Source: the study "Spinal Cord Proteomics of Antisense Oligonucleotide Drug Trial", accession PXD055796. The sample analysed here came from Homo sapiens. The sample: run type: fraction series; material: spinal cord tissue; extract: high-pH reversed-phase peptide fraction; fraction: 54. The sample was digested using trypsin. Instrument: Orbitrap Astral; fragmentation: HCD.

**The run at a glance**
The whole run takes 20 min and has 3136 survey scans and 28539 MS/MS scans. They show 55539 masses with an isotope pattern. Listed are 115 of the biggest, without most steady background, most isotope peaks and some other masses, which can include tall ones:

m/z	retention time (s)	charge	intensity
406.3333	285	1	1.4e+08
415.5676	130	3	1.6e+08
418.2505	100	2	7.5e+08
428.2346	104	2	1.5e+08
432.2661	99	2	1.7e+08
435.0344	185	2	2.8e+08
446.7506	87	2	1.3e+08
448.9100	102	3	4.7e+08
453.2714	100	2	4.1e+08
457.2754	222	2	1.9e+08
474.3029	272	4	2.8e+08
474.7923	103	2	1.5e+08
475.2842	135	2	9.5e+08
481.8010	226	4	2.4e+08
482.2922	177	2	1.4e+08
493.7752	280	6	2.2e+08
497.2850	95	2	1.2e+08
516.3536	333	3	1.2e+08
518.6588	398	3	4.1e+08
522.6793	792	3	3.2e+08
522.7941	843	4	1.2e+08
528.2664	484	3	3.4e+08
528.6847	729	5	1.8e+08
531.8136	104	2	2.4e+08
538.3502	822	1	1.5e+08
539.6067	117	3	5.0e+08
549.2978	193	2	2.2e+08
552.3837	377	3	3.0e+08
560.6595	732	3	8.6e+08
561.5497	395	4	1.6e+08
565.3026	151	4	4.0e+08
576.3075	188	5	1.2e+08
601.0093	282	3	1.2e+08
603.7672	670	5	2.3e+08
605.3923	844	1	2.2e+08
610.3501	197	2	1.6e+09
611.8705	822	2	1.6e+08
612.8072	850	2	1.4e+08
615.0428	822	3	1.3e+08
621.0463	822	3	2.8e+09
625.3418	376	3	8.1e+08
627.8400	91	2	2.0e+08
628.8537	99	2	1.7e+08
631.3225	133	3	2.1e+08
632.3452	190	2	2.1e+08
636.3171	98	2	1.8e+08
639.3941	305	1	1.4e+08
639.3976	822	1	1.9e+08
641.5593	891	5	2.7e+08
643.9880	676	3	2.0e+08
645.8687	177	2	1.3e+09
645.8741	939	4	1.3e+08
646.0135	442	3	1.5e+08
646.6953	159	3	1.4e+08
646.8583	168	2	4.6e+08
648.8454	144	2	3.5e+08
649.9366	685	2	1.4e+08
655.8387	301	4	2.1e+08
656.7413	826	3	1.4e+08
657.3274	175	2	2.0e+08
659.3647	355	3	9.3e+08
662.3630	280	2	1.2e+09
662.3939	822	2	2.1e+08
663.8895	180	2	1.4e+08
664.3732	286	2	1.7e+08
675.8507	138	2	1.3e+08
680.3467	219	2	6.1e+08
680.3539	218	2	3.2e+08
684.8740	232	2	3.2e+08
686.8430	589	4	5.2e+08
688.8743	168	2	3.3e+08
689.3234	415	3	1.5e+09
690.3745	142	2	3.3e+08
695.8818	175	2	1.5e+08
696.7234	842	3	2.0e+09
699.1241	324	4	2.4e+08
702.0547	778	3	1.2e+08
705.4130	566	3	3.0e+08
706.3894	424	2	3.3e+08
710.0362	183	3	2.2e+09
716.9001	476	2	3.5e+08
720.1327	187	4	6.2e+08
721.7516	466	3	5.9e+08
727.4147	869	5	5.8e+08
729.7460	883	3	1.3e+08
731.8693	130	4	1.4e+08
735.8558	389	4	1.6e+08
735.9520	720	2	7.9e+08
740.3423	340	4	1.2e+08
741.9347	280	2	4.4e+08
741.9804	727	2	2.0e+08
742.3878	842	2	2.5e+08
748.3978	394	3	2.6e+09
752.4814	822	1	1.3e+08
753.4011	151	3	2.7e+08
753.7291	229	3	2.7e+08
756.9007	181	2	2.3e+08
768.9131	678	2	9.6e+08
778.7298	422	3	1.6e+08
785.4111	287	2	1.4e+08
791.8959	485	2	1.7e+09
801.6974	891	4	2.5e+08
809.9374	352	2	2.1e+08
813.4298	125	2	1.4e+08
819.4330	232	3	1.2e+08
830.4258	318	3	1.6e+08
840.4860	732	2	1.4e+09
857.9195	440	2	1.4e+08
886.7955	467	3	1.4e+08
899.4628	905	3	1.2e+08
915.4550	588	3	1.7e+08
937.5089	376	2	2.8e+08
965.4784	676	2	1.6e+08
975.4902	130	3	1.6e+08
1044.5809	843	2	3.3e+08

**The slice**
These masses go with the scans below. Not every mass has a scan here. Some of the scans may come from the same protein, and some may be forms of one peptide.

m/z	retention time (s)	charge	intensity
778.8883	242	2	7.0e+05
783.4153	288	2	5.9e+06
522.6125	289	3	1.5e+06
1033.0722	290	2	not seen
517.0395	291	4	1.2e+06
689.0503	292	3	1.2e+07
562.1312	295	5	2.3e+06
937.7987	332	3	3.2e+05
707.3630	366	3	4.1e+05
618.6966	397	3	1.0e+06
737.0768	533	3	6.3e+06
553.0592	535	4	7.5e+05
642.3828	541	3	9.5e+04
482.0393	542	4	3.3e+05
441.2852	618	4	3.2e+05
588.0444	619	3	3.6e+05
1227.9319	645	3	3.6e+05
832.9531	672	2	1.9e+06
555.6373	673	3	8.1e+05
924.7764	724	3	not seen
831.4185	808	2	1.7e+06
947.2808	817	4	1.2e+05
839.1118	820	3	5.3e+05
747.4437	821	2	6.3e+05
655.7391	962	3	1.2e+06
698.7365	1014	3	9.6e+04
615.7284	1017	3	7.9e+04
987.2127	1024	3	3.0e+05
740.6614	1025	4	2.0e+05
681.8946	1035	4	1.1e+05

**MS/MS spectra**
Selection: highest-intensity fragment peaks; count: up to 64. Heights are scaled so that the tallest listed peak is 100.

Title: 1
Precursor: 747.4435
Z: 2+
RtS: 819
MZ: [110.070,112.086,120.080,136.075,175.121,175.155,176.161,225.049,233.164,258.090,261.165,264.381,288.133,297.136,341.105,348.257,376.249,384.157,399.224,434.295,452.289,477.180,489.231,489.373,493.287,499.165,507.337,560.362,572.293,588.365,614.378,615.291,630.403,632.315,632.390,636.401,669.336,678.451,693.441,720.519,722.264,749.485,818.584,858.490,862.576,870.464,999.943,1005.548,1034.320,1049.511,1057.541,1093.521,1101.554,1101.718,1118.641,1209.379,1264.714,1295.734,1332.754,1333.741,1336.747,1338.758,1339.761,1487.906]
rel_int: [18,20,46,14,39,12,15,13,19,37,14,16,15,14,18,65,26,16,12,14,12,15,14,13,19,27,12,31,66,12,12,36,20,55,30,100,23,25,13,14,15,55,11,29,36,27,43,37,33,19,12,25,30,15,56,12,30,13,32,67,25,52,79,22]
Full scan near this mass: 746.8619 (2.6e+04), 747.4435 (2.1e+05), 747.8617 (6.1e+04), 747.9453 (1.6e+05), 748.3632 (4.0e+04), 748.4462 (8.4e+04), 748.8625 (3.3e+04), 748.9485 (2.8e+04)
Ranking:
#1 (tmtpro)-ALFLLPC(cam)ISR 0.99
Fragment annotation:
immonium R-NH3	112.086
immonium F	120.080
y1	175.121
a1	348.257
b1	376.249
y5-NH3	615.291
y5	632.315
b3	636.401
b4	749.485
y7	858.490
b5	862.576
y8	1005.548
y9	1118.641

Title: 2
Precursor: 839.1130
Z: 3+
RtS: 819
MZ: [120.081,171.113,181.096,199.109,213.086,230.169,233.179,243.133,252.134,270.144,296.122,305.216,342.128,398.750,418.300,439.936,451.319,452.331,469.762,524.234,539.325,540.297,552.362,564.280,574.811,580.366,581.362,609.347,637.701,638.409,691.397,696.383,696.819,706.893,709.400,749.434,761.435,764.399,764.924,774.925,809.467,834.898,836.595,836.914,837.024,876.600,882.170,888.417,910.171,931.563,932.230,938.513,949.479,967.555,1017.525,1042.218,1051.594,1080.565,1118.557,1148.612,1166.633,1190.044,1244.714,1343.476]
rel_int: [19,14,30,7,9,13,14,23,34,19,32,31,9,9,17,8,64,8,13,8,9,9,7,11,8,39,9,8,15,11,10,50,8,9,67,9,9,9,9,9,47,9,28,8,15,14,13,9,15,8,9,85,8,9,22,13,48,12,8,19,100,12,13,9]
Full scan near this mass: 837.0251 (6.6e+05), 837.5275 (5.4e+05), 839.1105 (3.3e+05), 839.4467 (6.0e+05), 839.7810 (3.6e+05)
Ranking:
#1 (tmtpro)-LYDLELDPTALEEEEK(tmtpro) 0.99
Fragment annotation:
internal PT-CO	171.113
internal PT-H2O	181.096
internal PT	199.109
internal DP	213.086
internal LE	243.133
internal PTA-H2O	252.134
internal PTA	270.144
whole tag	305.216
b1	418.300
y1	451.319
y2	580.366
b2	581.362
y3-H2O	691.397
b3	696.383
y3	709.400
b4	809.467
b5	938.513
y5-H2O	949.479
b6	1051.594
y6	1080.565
b7-H2O	1148.612
b7	1166.633

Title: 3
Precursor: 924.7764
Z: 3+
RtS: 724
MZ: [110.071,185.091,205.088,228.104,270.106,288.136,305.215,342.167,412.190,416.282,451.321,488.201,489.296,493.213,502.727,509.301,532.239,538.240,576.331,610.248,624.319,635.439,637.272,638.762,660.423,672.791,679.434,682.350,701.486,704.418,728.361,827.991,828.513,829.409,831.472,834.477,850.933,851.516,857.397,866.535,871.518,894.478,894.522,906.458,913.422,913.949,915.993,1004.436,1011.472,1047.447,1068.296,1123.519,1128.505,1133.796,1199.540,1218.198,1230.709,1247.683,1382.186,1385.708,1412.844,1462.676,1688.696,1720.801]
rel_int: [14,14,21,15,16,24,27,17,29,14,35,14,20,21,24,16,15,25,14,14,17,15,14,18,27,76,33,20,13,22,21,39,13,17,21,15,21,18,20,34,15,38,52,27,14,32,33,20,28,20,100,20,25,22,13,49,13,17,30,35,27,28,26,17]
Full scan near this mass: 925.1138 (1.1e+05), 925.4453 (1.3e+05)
Ranking:
#1 (tmtpro)-YMEEM(ox)ADTADAIEMATLDK(tmtpro) 0.90
Fragment annotation:
whole tag	305.215
y1	451.321
y3	679.434
b3	728.361
a4	829.409
y5-NH3	834.477
y5	851.516
b4	857.397
b5	1004.436
b6-CH4SO	1011.472

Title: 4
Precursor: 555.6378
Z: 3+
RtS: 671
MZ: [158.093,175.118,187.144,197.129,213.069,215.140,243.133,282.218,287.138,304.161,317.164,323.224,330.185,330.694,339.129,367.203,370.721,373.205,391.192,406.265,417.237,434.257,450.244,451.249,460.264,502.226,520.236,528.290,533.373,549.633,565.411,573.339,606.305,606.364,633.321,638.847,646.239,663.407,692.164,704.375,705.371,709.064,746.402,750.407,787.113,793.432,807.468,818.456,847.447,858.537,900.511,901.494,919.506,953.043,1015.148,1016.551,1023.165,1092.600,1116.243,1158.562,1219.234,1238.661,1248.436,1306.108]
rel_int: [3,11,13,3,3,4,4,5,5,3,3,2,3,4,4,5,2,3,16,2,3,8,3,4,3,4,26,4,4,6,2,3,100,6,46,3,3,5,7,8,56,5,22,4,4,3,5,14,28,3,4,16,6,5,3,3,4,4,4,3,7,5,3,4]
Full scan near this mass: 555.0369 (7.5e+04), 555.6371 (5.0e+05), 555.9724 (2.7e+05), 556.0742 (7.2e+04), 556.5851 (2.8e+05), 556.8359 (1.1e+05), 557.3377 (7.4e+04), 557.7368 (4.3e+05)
Ranking:
#1 (tmtpro)-EGDVLTLLESER 0.99
Fragment annotation:
y1-NH3	158.093
y1	175.118
internal LT-CO	187.144
internal LT-H2O	197.129
internal LT	215.140
internal LE	243.133
y2-NH3	287.138
y2	304.161
y5^2	317.164
y3	391.192
a1	406.265
b1	434.257
y4-H2O	502.226
y4	520.236
p-H2O^3	549.633
b3	606.305
y5	633.321
b4	705.371
y6	746.402
b5	818.456
y7	847.447
b6-H2O	901.494
b6	919.506

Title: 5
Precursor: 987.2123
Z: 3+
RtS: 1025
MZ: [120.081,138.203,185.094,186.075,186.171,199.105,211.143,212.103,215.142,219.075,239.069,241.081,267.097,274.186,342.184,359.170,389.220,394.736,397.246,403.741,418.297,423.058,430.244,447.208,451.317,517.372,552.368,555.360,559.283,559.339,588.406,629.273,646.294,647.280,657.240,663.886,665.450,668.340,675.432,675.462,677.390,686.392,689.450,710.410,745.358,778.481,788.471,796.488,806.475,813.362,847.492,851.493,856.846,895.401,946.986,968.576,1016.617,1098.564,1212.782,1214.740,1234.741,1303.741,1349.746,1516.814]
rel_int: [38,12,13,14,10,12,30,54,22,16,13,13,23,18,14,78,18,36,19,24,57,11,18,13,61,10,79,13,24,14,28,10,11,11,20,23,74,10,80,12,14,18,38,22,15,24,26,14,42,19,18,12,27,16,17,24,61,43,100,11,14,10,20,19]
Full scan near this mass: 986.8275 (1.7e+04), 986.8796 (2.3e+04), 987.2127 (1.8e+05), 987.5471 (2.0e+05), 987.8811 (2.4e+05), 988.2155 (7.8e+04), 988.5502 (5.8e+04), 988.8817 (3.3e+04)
Ranking:
#1 (tmtpro)-LVASMPLFANADPNFVTAMLTK(tmtpro) 0.99
Fragment annotation:
immonium F	120.081
internal MPL	342.184
internal PNF	359.170
b1	418.297
y1	451.317
b2	517.372
y2	552.368
internal PNFVT	559.283
b3	588.406
y3	665.450
b4	675.432
y4-H2O	778.481
b5-H2O	788.471
y4	796.488
b5	806.475
y6	968.576
b7	1016.617
b9	1234.741
b12-H2O	1516.814

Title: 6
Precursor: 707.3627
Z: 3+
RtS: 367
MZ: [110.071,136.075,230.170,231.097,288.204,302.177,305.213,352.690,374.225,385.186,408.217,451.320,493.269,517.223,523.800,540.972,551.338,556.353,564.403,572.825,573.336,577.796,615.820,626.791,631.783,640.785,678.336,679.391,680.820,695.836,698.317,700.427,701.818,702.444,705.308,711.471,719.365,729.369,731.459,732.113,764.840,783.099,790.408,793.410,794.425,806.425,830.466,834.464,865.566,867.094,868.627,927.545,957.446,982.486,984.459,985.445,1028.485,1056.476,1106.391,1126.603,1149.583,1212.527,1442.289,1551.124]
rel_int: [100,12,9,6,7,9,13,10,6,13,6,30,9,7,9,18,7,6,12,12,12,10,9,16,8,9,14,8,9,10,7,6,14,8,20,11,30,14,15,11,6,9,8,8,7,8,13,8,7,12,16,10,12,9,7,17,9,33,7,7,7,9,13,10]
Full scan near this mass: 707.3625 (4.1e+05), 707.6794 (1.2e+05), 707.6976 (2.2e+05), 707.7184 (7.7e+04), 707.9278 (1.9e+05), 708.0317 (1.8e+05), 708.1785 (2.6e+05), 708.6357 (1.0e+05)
Ranking:
#1 (tmtpro)-DDSFSEAHSEFLK(tmtpro) 0.99
Fragment annotation:
immonium H	110.071
whole tag	305.213
y1	451.320
y6-H2O^2	523.800
y2	564.403
b9-H2O^2	631.783
b9^2	640.785
b10^2	705.308
y3	711.471
y11^2	793.410
y5	927.545
a6	957.446
b6	985.445
a7	1028.485
b7	1056.476

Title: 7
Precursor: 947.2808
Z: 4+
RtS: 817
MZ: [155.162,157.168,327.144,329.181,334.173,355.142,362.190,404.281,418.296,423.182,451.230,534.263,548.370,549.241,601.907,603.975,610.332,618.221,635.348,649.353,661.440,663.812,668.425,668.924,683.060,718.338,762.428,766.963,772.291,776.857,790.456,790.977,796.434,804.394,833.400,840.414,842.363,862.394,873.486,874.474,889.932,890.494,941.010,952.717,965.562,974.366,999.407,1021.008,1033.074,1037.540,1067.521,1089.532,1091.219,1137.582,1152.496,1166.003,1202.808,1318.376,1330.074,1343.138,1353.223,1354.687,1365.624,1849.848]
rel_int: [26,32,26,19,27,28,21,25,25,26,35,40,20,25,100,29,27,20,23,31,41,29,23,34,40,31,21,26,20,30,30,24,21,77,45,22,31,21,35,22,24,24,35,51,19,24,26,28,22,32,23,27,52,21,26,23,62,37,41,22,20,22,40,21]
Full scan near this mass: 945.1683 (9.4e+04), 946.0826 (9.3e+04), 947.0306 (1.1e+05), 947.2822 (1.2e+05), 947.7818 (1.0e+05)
Ranking: not identified

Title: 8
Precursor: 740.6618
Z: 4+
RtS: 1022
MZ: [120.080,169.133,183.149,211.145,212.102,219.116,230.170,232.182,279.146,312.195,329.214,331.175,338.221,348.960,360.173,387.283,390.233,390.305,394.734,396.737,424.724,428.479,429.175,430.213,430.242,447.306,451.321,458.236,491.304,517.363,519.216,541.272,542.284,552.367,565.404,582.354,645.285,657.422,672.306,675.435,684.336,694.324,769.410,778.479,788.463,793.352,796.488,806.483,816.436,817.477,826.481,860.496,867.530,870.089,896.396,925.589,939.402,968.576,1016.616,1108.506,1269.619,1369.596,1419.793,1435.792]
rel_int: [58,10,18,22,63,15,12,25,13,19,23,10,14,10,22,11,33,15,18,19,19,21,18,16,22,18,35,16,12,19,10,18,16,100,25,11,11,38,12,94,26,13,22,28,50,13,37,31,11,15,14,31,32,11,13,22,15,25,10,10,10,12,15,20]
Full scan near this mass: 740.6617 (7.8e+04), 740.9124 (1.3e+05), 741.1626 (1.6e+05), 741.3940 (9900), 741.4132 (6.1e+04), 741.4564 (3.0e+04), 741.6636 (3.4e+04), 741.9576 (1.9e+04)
The same neutral mass as scan 5, in a different charge state and at about the same time. Recurring here: that scan's b2, b4, b5, b7, y1, y2, y4 and y6.
Ranking:
#1 (tmtpro)-LVASMPLFANADPNFVTAMLTK(tmtpro) 0.90
Fragment annotation:
immonium F	120.080
internal PL-CO	183.149
internal PL	211.145
internal PN	212.102
y4-NH3^2	390.233
a1	390.305
y1	451.321
internal PNFV	458.236
b2	517.363
y2	552.367
b4-H2O	657.422
b4	675.435
y4-H2O	778.479
b5-H2O	788.463
y4	796.488
b5	806.483
y5	867.530
y6	968.576
b7	1016.616
b11	1419.793

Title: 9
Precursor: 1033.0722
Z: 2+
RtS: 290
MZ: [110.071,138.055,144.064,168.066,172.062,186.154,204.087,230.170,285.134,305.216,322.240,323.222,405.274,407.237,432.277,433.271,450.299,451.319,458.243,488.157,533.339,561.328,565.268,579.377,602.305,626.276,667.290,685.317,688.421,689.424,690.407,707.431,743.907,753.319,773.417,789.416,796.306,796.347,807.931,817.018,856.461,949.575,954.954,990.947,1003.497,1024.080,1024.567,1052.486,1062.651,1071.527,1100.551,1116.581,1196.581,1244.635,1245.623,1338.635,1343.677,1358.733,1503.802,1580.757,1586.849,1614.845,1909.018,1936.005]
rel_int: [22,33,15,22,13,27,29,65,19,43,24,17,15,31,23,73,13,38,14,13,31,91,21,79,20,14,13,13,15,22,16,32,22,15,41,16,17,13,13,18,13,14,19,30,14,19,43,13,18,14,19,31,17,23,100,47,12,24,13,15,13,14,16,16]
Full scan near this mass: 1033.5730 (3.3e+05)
Ranking:
#1 (tmtpro)-QQPDTELEIQQK(tmtpro) 0.99
Fragment annotation:
a1	405.274
b1	433.271
y1	451.319
a2	533.339
b2	561.328
y2	579.377
y3-H2O	689.424
y3-NH3	690.407
y3	707.431
y10-H2O^2	743.907
b4	773.417
y11-H2O^2	807.931
b5-H2O	856.461
y5	949.575
b6	1003.497
p-H2O^2	1024.080
p-NH3^2	1024.567
y6	1062.651
b7	1116.581
b8	1245.623
b9	1358.733
b11	1614.845

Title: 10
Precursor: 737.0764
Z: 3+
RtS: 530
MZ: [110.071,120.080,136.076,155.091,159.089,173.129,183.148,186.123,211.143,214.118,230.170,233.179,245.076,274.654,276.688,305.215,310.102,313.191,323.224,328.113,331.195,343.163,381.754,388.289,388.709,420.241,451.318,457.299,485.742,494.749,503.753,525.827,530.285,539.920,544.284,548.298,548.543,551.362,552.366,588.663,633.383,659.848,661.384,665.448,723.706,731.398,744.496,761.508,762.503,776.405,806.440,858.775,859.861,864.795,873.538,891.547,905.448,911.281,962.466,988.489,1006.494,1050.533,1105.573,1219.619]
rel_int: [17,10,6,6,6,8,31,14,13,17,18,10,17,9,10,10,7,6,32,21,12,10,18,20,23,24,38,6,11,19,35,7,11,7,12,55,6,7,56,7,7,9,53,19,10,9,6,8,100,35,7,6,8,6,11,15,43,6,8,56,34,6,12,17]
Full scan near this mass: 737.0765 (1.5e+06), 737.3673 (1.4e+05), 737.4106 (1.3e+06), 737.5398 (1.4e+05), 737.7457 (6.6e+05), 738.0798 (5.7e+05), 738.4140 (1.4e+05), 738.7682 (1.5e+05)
Ranking:
#1 (tmtpro)-DQLDETVNVEPLTK(tmtpro) 0.99
Fragment annotation:
internal PL-CO	183.148
internal VN-CO	186.123
internal PL	211.143
internal VN	214.118
internal DE	245.076
y2^2	276.688
whole tag	305.215
internal NVE	343.163
y4^2	381.754
b1	420.241
y1	451.318
b2-H2O	530.285
b2	548.298
y2	552.366
a3	633.383
b3	661.384
y3	665.448
p-NH3^3	731.398
y4-H2O	744.496
y4	762.503
b4	776.405
y5-H2O	873.538
y5	891.547
b5	905.448
b6-H2O	988.489
b6	1006.494
b7	1105.573
b8	1219.619

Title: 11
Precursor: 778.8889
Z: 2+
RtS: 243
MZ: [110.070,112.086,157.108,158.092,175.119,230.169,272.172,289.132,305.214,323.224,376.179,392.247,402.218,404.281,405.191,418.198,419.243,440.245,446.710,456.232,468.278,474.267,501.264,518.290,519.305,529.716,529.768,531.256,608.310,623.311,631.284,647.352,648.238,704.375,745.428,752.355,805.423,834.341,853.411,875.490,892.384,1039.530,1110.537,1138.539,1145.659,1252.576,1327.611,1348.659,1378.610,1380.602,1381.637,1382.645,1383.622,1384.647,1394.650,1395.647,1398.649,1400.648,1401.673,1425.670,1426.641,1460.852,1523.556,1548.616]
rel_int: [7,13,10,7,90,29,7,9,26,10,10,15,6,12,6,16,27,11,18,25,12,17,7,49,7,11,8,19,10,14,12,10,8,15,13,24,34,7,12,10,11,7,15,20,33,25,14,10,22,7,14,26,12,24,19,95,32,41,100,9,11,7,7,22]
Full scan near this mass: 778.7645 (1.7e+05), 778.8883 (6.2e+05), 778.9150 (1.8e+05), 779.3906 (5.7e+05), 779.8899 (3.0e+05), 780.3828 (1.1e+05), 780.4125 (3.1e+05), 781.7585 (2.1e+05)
Ranking:
#1 (tmtpro)-SC(cam)AETGVELMR 0.99
Fragment annotation:
immonium R-NH3	112.086
y1-H2O	157.108
y1-NH3	158.092
y1	175.119
y2-NH3	289.132
whole tag	305.214
b1	392.247
y3-NH3	402.218
y3	419.243
y4-NH3	531.256
b3	623.311
y5	647.352
y6	704.375
b4	752.355
y7	805.423
b5	853.411
a8	1110.537
b8	1138.539
b10	1382.645

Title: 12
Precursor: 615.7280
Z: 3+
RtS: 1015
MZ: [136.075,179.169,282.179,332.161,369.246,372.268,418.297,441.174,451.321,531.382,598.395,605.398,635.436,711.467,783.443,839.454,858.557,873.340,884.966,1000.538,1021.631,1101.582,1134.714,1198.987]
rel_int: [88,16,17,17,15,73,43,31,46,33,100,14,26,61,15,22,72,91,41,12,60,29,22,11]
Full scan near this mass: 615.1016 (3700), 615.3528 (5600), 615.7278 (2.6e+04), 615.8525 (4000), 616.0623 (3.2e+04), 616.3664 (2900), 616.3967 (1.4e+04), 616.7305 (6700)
Ranking:
#1 (tmtpro)-LILVDYILFK(tmtpro) 0.99
Fragment annotation:
immonium Y	136.075
b1	418.297
y1	451.321
b2	531.382
y2	598.395
y3	711.467
b5	858.557
b6	1021.631
b7	1134.714

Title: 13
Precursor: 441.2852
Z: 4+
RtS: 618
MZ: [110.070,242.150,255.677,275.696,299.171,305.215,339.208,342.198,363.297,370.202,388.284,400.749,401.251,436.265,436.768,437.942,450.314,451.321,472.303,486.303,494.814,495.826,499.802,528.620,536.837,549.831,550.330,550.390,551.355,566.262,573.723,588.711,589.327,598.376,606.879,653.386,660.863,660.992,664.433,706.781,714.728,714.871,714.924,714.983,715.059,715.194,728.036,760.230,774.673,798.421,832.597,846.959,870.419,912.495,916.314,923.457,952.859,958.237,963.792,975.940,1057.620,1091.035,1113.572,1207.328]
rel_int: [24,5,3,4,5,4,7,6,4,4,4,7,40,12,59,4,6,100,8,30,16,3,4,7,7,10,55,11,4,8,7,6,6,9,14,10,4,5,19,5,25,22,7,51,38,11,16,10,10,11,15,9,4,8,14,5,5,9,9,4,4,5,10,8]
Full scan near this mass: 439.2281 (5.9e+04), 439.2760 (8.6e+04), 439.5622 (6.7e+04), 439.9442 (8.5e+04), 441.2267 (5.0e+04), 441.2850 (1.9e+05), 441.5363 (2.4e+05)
Ranking:
#1 (tmtpro)-FVLHAVQLVK(tmtpro) 0.99
Fragment annotation:
immonium H	110.070
internal QL	242.150
y2^2	275.696
internal AVQ	299.171
whole tag	305.215
b4^2	401.251
b5^2	436.768
y1	451.321
b6^2	486.303
b7^2	550.330
y2	550.390
b2	551.355
b8^2	606.879
b3	664.433

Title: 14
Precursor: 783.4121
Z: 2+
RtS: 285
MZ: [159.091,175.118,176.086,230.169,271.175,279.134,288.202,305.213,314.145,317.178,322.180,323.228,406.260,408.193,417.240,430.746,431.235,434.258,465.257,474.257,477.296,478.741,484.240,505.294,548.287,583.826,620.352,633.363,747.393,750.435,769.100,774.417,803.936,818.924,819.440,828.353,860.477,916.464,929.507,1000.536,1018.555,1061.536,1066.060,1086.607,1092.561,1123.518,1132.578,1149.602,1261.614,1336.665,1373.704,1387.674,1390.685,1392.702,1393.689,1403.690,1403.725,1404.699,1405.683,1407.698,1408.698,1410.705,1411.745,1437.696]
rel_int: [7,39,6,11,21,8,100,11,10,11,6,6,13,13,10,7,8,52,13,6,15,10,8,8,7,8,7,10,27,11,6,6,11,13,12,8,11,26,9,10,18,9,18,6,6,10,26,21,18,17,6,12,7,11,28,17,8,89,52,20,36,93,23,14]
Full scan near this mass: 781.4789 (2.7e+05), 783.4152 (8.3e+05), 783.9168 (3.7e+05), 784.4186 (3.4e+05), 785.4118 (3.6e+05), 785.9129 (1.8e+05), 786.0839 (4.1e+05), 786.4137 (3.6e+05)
Ranking:
#1 (tmtpro)-EAQNLSAMEIR 0.99
Fragment annotation:
y1	175.118
y2-NH3	271.175
y2	288.202
whole tag	305.213
internal AQN	314.145
a1	406.260
y3	417.240
b1	434.258
a2	477.296
b2	505.294
y4	548.287
b3	633.363
b4	747.393
p-H2O^2	774.417
y7	819.440
b5	860.477
y8-NH3	916.464
b6-H2O	929.507
b7-H2O	1000.536
b7	1018.555
y9	1061.536
y10	1132.578
b8	1149.602
b9-NH3	1261.614
b10-H2O	1373.704

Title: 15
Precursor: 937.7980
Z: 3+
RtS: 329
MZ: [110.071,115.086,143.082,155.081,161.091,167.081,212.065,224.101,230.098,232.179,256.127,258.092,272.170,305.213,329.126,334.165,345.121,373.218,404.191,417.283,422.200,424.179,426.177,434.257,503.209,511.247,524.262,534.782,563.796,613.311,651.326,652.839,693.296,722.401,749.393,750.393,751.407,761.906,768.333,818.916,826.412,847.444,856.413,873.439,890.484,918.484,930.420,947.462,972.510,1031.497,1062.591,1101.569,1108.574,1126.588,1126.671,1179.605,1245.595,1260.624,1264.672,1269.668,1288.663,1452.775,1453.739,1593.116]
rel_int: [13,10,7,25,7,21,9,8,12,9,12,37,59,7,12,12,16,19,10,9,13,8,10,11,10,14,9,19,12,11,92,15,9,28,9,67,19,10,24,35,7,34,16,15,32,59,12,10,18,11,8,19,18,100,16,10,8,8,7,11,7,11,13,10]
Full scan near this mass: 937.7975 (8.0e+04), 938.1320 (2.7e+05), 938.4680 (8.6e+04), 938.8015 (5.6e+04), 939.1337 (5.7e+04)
Ranking:
#1 (tmtpro)-SSGDVPAPC(cam)PSPSAAPGVGSVEQTPR 0.90
Fragment annotation:
internal AA-CO	115.086
internal AA	143.082
internal PG	155.081
internal PSA	256.127
internal PC(cam)	258.092
y2	272.170
whole tag	305.213
internal APC(cam)	329.126
internal C(cam)PS	345.121
y3	373.218
internal PAPC(cam)	426.177
internal PSPSAA	511.247
y11^2	563.796
b4	651.326
a5	722.401
b5	750.393
y17^2	818.916
b6	847.444
y8-NH3	856.413
y8	873.439
a7	890.484
b7	918.484
y19^2	947.462
y9	972.510
y21^2	1031.497
y11-H2O	1108.574
y11	1126.588
y12-H2O	1179.605

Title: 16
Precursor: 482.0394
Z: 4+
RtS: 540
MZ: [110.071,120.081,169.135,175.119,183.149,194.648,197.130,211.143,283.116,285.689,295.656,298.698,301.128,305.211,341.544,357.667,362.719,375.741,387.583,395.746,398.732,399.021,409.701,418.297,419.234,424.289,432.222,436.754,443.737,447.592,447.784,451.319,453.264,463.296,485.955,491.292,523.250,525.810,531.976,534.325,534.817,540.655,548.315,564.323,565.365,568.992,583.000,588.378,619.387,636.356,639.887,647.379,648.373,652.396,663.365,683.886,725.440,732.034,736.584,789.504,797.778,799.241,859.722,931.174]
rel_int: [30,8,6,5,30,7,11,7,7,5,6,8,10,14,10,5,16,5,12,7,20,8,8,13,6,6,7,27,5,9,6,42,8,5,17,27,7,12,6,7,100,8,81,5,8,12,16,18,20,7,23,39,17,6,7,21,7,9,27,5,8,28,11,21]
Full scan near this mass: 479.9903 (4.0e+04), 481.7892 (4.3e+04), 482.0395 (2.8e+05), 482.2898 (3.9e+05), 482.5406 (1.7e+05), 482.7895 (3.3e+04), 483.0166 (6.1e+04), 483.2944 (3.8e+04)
Ranking:
#1 (tmtpro)-WGVPIPVFHHK(tmtpro) 0.99
Fragment annotation:
immonium H	110.071
immonium F	120.081
internal VP-CO	169.135
internal PI-CO	183.149
internal VP	197.130
internal PI	211.143
y4^2	436.754
y1	451.319
a1	463.296
b1	491.292
y6^2	534.817
b2	548.315
y2	588.378
a3	619.387
y8^2	639.887
b3	647.379
y3	725.440

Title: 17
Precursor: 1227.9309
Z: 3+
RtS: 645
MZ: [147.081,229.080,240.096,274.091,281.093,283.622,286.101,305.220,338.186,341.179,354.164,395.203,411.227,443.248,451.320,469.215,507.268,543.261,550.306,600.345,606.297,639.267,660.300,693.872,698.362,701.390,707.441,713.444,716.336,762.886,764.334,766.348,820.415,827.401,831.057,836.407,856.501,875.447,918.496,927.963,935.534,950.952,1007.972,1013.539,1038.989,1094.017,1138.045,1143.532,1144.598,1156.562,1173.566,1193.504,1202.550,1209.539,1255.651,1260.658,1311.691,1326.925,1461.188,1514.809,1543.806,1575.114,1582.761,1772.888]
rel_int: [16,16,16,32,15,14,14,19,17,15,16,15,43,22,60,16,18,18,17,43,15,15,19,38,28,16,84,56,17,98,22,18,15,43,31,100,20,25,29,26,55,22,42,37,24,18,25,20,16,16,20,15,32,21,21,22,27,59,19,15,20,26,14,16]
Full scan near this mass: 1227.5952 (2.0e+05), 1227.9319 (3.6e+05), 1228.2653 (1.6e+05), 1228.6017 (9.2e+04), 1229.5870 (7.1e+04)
Ranking:
#1 (tmtpro)-ASHLGNELEGTEELC(cam)C(cam)VAELDNPMQQK(tmtpro) with an M+1 precursor 0.90
Fragment annotation:
internal SHLG	395.203
y4-NH3^2	411.227
y1	451.320
b7^2	507.268
b3	600.345
b11-H2O^2	698.362
y3	707.441
b12-H2O^2	762.886
b13-H2O^2	827.401
b13^2	836.407
y5-NH3	918.496
y5	935.534
b7	1013.539
b17-NH3^2	1094.017
b18^2	1138.045
b19^2	1202.550
b9	1255.651
y8-NH3	1260.658

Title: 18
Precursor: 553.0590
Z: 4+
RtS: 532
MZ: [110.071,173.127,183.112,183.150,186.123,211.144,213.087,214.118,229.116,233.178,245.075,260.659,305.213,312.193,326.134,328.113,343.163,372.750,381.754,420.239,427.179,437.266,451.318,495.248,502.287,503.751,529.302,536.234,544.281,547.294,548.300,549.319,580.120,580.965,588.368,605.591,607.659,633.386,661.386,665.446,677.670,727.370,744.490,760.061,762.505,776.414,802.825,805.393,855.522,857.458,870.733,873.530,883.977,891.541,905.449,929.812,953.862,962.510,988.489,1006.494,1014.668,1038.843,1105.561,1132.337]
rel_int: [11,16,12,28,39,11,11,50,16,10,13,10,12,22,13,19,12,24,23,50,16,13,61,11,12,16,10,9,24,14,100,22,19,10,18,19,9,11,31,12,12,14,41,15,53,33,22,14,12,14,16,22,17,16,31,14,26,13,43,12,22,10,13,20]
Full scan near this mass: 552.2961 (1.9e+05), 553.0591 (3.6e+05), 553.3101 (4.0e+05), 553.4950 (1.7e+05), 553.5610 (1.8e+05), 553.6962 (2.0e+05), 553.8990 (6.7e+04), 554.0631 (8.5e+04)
The same neutral mass as scan 10, at another charge and at about the same time. Shared peaks include scan 10's b5, b6, b7, y1, y3, y4, y4^2 and y5.
Ranking:
#1 (tmtpro)-DQLDETVNVEPLTK(tmtpro) 0.99
Fragment annotation:
internal PL-CO	183.150
internal VN-CO	186.123
internal PL	211.144
internal VN	214.118
internal LD	229.116
internal DE	245.075
whole tag	305.213
internal PLT	312.193
internal NVE	343.163
y4-H2O^2	372.750
y4^2	381.754
b1	420.239
y5-H2O^2	437.266
y1	451.318
b2	548.300
a3	633.386
b3	661.386
y3	665.446
y4-H2O	744.490
y4	762.505
b4	776.414
y5-H2O	873.530
y5	891.541
b5	905.449
b6-H2O	988.489
b6	1006.494
b7	1105.561

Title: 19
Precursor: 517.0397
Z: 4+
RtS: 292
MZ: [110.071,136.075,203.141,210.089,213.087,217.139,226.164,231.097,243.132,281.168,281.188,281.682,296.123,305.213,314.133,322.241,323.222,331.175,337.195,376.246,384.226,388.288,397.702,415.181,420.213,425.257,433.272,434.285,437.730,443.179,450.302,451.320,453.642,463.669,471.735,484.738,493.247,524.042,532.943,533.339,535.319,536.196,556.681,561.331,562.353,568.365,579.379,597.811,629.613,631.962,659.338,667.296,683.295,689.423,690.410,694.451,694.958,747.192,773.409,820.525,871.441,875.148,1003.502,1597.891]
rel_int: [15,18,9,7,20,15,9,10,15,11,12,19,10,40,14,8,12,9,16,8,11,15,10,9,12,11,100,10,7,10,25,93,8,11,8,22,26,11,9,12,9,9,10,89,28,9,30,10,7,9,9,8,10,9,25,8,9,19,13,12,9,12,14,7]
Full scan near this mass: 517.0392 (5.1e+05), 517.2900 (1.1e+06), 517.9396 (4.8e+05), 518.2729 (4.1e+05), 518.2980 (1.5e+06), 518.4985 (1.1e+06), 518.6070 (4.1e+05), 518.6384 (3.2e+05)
The same neutral mass as scan 9, in a different charge state and at about the same time. Shared peaks include scan 9's b1, b2, b4, b6, y1 and y2.
Ranking:
#1 (tmtpro)-QQPDTELEIQQK(tmtpro) 0.99
Fragment annotation:
internal PD	213.087
y1^2	226.164
internal TE	231.097
internal EL	243.132
y2-NH3^2	281.682
internal PDT-H2O	296.123
whole tag	305.213
internal PDT	314.133
b1	433.272
internal PDTE	443.179
y1	451.320
a2	533.339
b2	561.331
y2-NH3	562.353
y2	579.379
y3-H2O	689.423
y3-NH3	690.410
b4	773.409
y4	820.525
b6	1003.502

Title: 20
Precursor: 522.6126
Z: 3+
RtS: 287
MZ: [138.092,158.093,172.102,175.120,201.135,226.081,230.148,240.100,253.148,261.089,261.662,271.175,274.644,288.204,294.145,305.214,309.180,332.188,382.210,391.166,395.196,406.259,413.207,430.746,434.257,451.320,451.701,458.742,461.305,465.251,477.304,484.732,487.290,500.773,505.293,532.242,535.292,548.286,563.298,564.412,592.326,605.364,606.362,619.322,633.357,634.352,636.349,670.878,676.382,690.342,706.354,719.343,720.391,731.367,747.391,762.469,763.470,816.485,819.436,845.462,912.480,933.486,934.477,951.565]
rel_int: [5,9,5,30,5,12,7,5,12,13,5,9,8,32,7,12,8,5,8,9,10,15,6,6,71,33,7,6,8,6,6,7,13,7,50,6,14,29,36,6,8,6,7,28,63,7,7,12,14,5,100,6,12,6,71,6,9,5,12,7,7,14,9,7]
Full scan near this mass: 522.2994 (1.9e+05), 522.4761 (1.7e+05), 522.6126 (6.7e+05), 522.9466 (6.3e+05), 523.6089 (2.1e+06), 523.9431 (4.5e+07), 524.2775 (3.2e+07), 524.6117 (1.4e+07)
Same neutral mass as scan 14, in a different charge state and at about the same time. Recurring here: that scan's b1, b2, b3, b4, y1, y2, y4 and y7.
Ranking:
#1 (tmtpro)-EAQNLSAMEIR 0.99
Fragment annotation:
y1-NH3	158.093
y1	175.120
internal ME	261.089
y2-NH3	271.175
y4^2	274.644
y2	288.204
whole tag	305.214
a1	406.259
b1	434.257
a2	477.304
b2-H2O	487.290
b2	505.293
y4	548.286
a3	605.364
y5	619.322
b3	633.357
y6	706.354
b4	747.391
y7	819.436
y8	933.486

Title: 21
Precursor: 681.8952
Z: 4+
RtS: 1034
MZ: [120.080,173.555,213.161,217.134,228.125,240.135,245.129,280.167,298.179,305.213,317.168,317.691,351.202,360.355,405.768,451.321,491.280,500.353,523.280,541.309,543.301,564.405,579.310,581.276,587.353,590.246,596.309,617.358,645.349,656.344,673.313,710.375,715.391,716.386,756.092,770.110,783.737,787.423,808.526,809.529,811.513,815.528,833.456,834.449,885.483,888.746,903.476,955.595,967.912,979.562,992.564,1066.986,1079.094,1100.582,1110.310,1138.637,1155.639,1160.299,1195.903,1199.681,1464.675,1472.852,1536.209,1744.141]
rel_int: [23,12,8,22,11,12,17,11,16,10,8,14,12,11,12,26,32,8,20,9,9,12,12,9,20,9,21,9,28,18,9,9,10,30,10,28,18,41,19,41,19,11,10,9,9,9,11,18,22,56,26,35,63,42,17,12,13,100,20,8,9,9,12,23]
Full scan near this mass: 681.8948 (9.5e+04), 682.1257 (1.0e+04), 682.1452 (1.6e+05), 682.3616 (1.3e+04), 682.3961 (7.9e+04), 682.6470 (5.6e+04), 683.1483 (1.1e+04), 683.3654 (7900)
Ranking:
#1 (tmtpro)-GEPGAAPLSAPAFSLVFPFLK(tmtpro) 0.90
Fragment annotation:
immonium F	120.080
internal AAP	240.135
internal PLS-H2O	280.167
internal PLS	298.179
whole tag	305.213
y1	451.321
b2	491.280
y2	564.405
a4	617.358
b4	645.349
b5	716.386
b6	787.423
y4	808.526
y5	955.595
b8-H2O	979.562
b10	1155.639

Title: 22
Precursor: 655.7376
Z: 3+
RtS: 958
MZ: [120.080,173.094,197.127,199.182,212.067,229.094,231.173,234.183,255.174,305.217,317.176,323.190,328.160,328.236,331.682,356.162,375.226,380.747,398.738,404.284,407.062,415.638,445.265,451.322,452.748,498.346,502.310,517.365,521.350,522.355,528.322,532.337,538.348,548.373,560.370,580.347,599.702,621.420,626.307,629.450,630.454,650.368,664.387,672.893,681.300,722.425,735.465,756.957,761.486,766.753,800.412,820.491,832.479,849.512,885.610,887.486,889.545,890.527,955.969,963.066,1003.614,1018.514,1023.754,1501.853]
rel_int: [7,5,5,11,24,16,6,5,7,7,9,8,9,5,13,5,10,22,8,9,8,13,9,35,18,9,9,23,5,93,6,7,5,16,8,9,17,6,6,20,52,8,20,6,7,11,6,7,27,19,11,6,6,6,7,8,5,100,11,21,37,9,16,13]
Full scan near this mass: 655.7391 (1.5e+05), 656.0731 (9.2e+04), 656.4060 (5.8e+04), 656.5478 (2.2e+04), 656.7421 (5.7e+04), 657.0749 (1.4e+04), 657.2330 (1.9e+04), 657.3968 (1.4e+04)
Ranking:
#1 (tmtpro)-VLIMELINNVAK(tmtpro) 0.99
Fragment annotation:
internal NN	229.094
internal NNV	328.160
b1	404.284
y1	451.322
b2	517.365
y2	522.355
y7^2	538.348
y3	621.420
b3	630.454
y4	735.465
b4	761.486
y5-NH3	832.479
y5	849.512
b5	890.527
b6	1003.614

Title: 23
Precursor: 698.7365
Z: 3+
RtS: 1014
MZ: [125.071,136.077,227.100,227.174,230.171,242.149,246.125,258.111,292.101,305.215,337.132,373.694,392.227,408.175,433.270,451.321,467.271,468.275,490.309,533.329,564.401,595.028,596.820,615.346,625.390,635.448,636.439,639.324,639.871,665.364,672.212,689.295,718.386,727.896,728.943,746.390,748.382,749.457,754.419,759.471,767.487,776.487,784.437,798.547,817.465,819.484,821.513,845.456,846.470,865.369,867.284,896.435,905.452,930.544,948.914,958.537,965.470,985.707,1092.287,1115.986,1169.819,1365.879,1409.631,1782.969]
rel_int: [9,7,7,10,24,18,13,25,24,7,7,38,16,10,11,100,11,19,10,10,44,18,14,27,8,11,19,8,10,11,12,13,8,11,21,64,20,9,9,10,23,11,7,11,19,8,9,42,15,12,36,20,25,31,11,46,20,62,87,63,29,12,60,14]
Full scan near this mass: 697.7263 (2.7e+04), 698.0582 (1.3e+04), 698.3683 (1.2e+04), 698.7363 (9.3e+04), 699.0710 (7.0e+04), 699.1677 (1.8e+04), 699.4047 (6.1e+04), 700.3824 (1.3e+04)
Ranking:
#1 (tmtpro)-YFMVLIQEMALK(tmtpro) 0.99
Fragment annotation:
immonium Y	136.077
whole tag	305.215
y1	451.321
b1	468.275
y2	564.401
b2	615.346
y8^2	625.390
y3	635.448
a3	718.386
b3	746.390
y4-NH3	749.457
a4	817.465
b4	845.456
a5	930.544
b5	958.537

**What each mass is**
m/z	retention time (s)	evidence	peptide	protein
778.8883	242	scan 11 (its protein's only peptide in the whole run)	(tmtpro)-SC(cam)AETGVELMR	UBLCP1 (rests on one peptide)
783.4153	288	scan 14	(tmtpro)-EAQNLSAMEIR	IARS2
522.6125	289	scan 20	(tmtpro)-EAQNLSAMEIR	IARS2
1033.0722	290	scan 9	(tmtpro)-QQPDTELEIQQK(tmtpro)	IARS2
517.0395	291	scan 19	(tmtpro)-QQPDTELEIQQK(tmtpro)	IARS2
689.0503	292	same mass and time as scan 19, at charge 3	(tmtpro)-QQPDTELEIQQK(tmtpro)	IARS2
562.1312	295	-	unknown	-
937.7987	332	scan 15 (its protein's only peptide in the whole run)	(tmtpro)-SSGDVPAPC(cam)PSPSAAPGVGSVEQTPR	CDKN1C (rests on one peptide)
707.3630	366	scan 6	(tmtpro)-DDSFSEAHSEFLK(tmtpro)	PDIA3
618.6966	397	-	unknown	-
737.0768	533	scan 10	(tmtpro)-DQLDETVNVEPLTK(tmtpro)	DCTN1
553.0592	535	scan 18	(tmtpro)-DQLDETVNVEPLTK(tmtpro)	DCTN1
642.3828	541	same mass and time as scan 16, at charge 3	(tmtpro)-WGVPIPVFHHK(tmtpro)	IARS2
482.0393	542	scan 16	(tmtpro)-WGVPIPVFHHK(tmtpro)	IARS2
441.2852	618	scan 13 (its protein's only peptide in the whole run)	(tmtpro)-FVLHAVQLVK(tmtpro)	TPP2 (rests on one peptide)
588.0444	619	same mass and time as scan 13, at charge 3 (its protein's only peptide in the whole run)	(tmtpro)-FVLHAVQLVK(tmtpro)	TPP2 (rests on one peptide)
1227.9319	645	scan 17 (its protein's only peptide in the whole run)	(tmtpro)-ASHLGNELEGTEELC(cam)C(cam)VAELDNPMQQK(tmtpro) with an M+1 precursor	C2CD2L (rests on one peptide)
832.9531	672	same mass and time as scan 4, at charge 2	(tmtpro)-EGDVLTLLESER	RPS28
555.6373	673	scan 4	(tmtpro)-EGDVLTLLESER	RPS28
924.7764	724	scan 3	(tmtpro)-YMEEM(ox)ADTADAIEMATLDK(tmtpro)	DCTN1
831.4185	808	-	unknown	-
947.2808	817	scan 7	unknown	-
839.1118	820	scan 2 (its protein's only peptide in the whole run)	(tmtpro)-LYDLELDPTALEEEEK(tmtpro)	TMC6 (rests on one peptide)
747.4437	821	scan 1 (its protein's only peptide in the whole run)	(tmtpro)-ALFLLPC(cam)ISR	STEAP3 (rests on one peptide)
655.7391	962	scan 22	(tmtpro)-VLIMELINNVAK(tmtpro)	ATP5F1B
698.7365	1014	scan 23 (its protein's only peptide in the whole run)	(tmtpro)-YFMVLIQEMALK(tmtpro)	VPS13C (rests on one peptide)
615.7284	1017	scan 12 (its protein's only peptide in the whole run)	(tmtpro)-LILVDYILFK(tmtpro)	SERPINA10 (rests on one peptide)
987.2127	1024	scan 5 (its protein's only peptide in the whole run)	(tmtpro)-LVASMPLFANADPNFVTAMLTK(tmtpro)	HCN2 (rests on one peptide)
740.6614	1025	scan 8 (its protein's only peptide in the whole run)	(tmtpro)-LVASMPLFANADPNFVTAMLTK(tmtpro)	HCN2 (rests on one peptide)
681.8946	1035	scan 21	(tmtpro)-GEPGAAPLSAPAFSLVFPFLK(tmtpro)	GCN1

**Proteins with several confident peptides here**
- Scans 3, 10 and 18: 2 peptides of Dynactin subunit 1 (DCTN1, Q14203). These scans cover residues 293-311 and 709-722 of its 1278 residues.
- Scans 9, 14, 16, 19 and 20: 3 peptides of Isoleucine--tRNA ligase, mitochondrial (IARS2, Q9NSE4). These scans cover residues 79-90, 171-181 and 528-538 of its 1012 residues.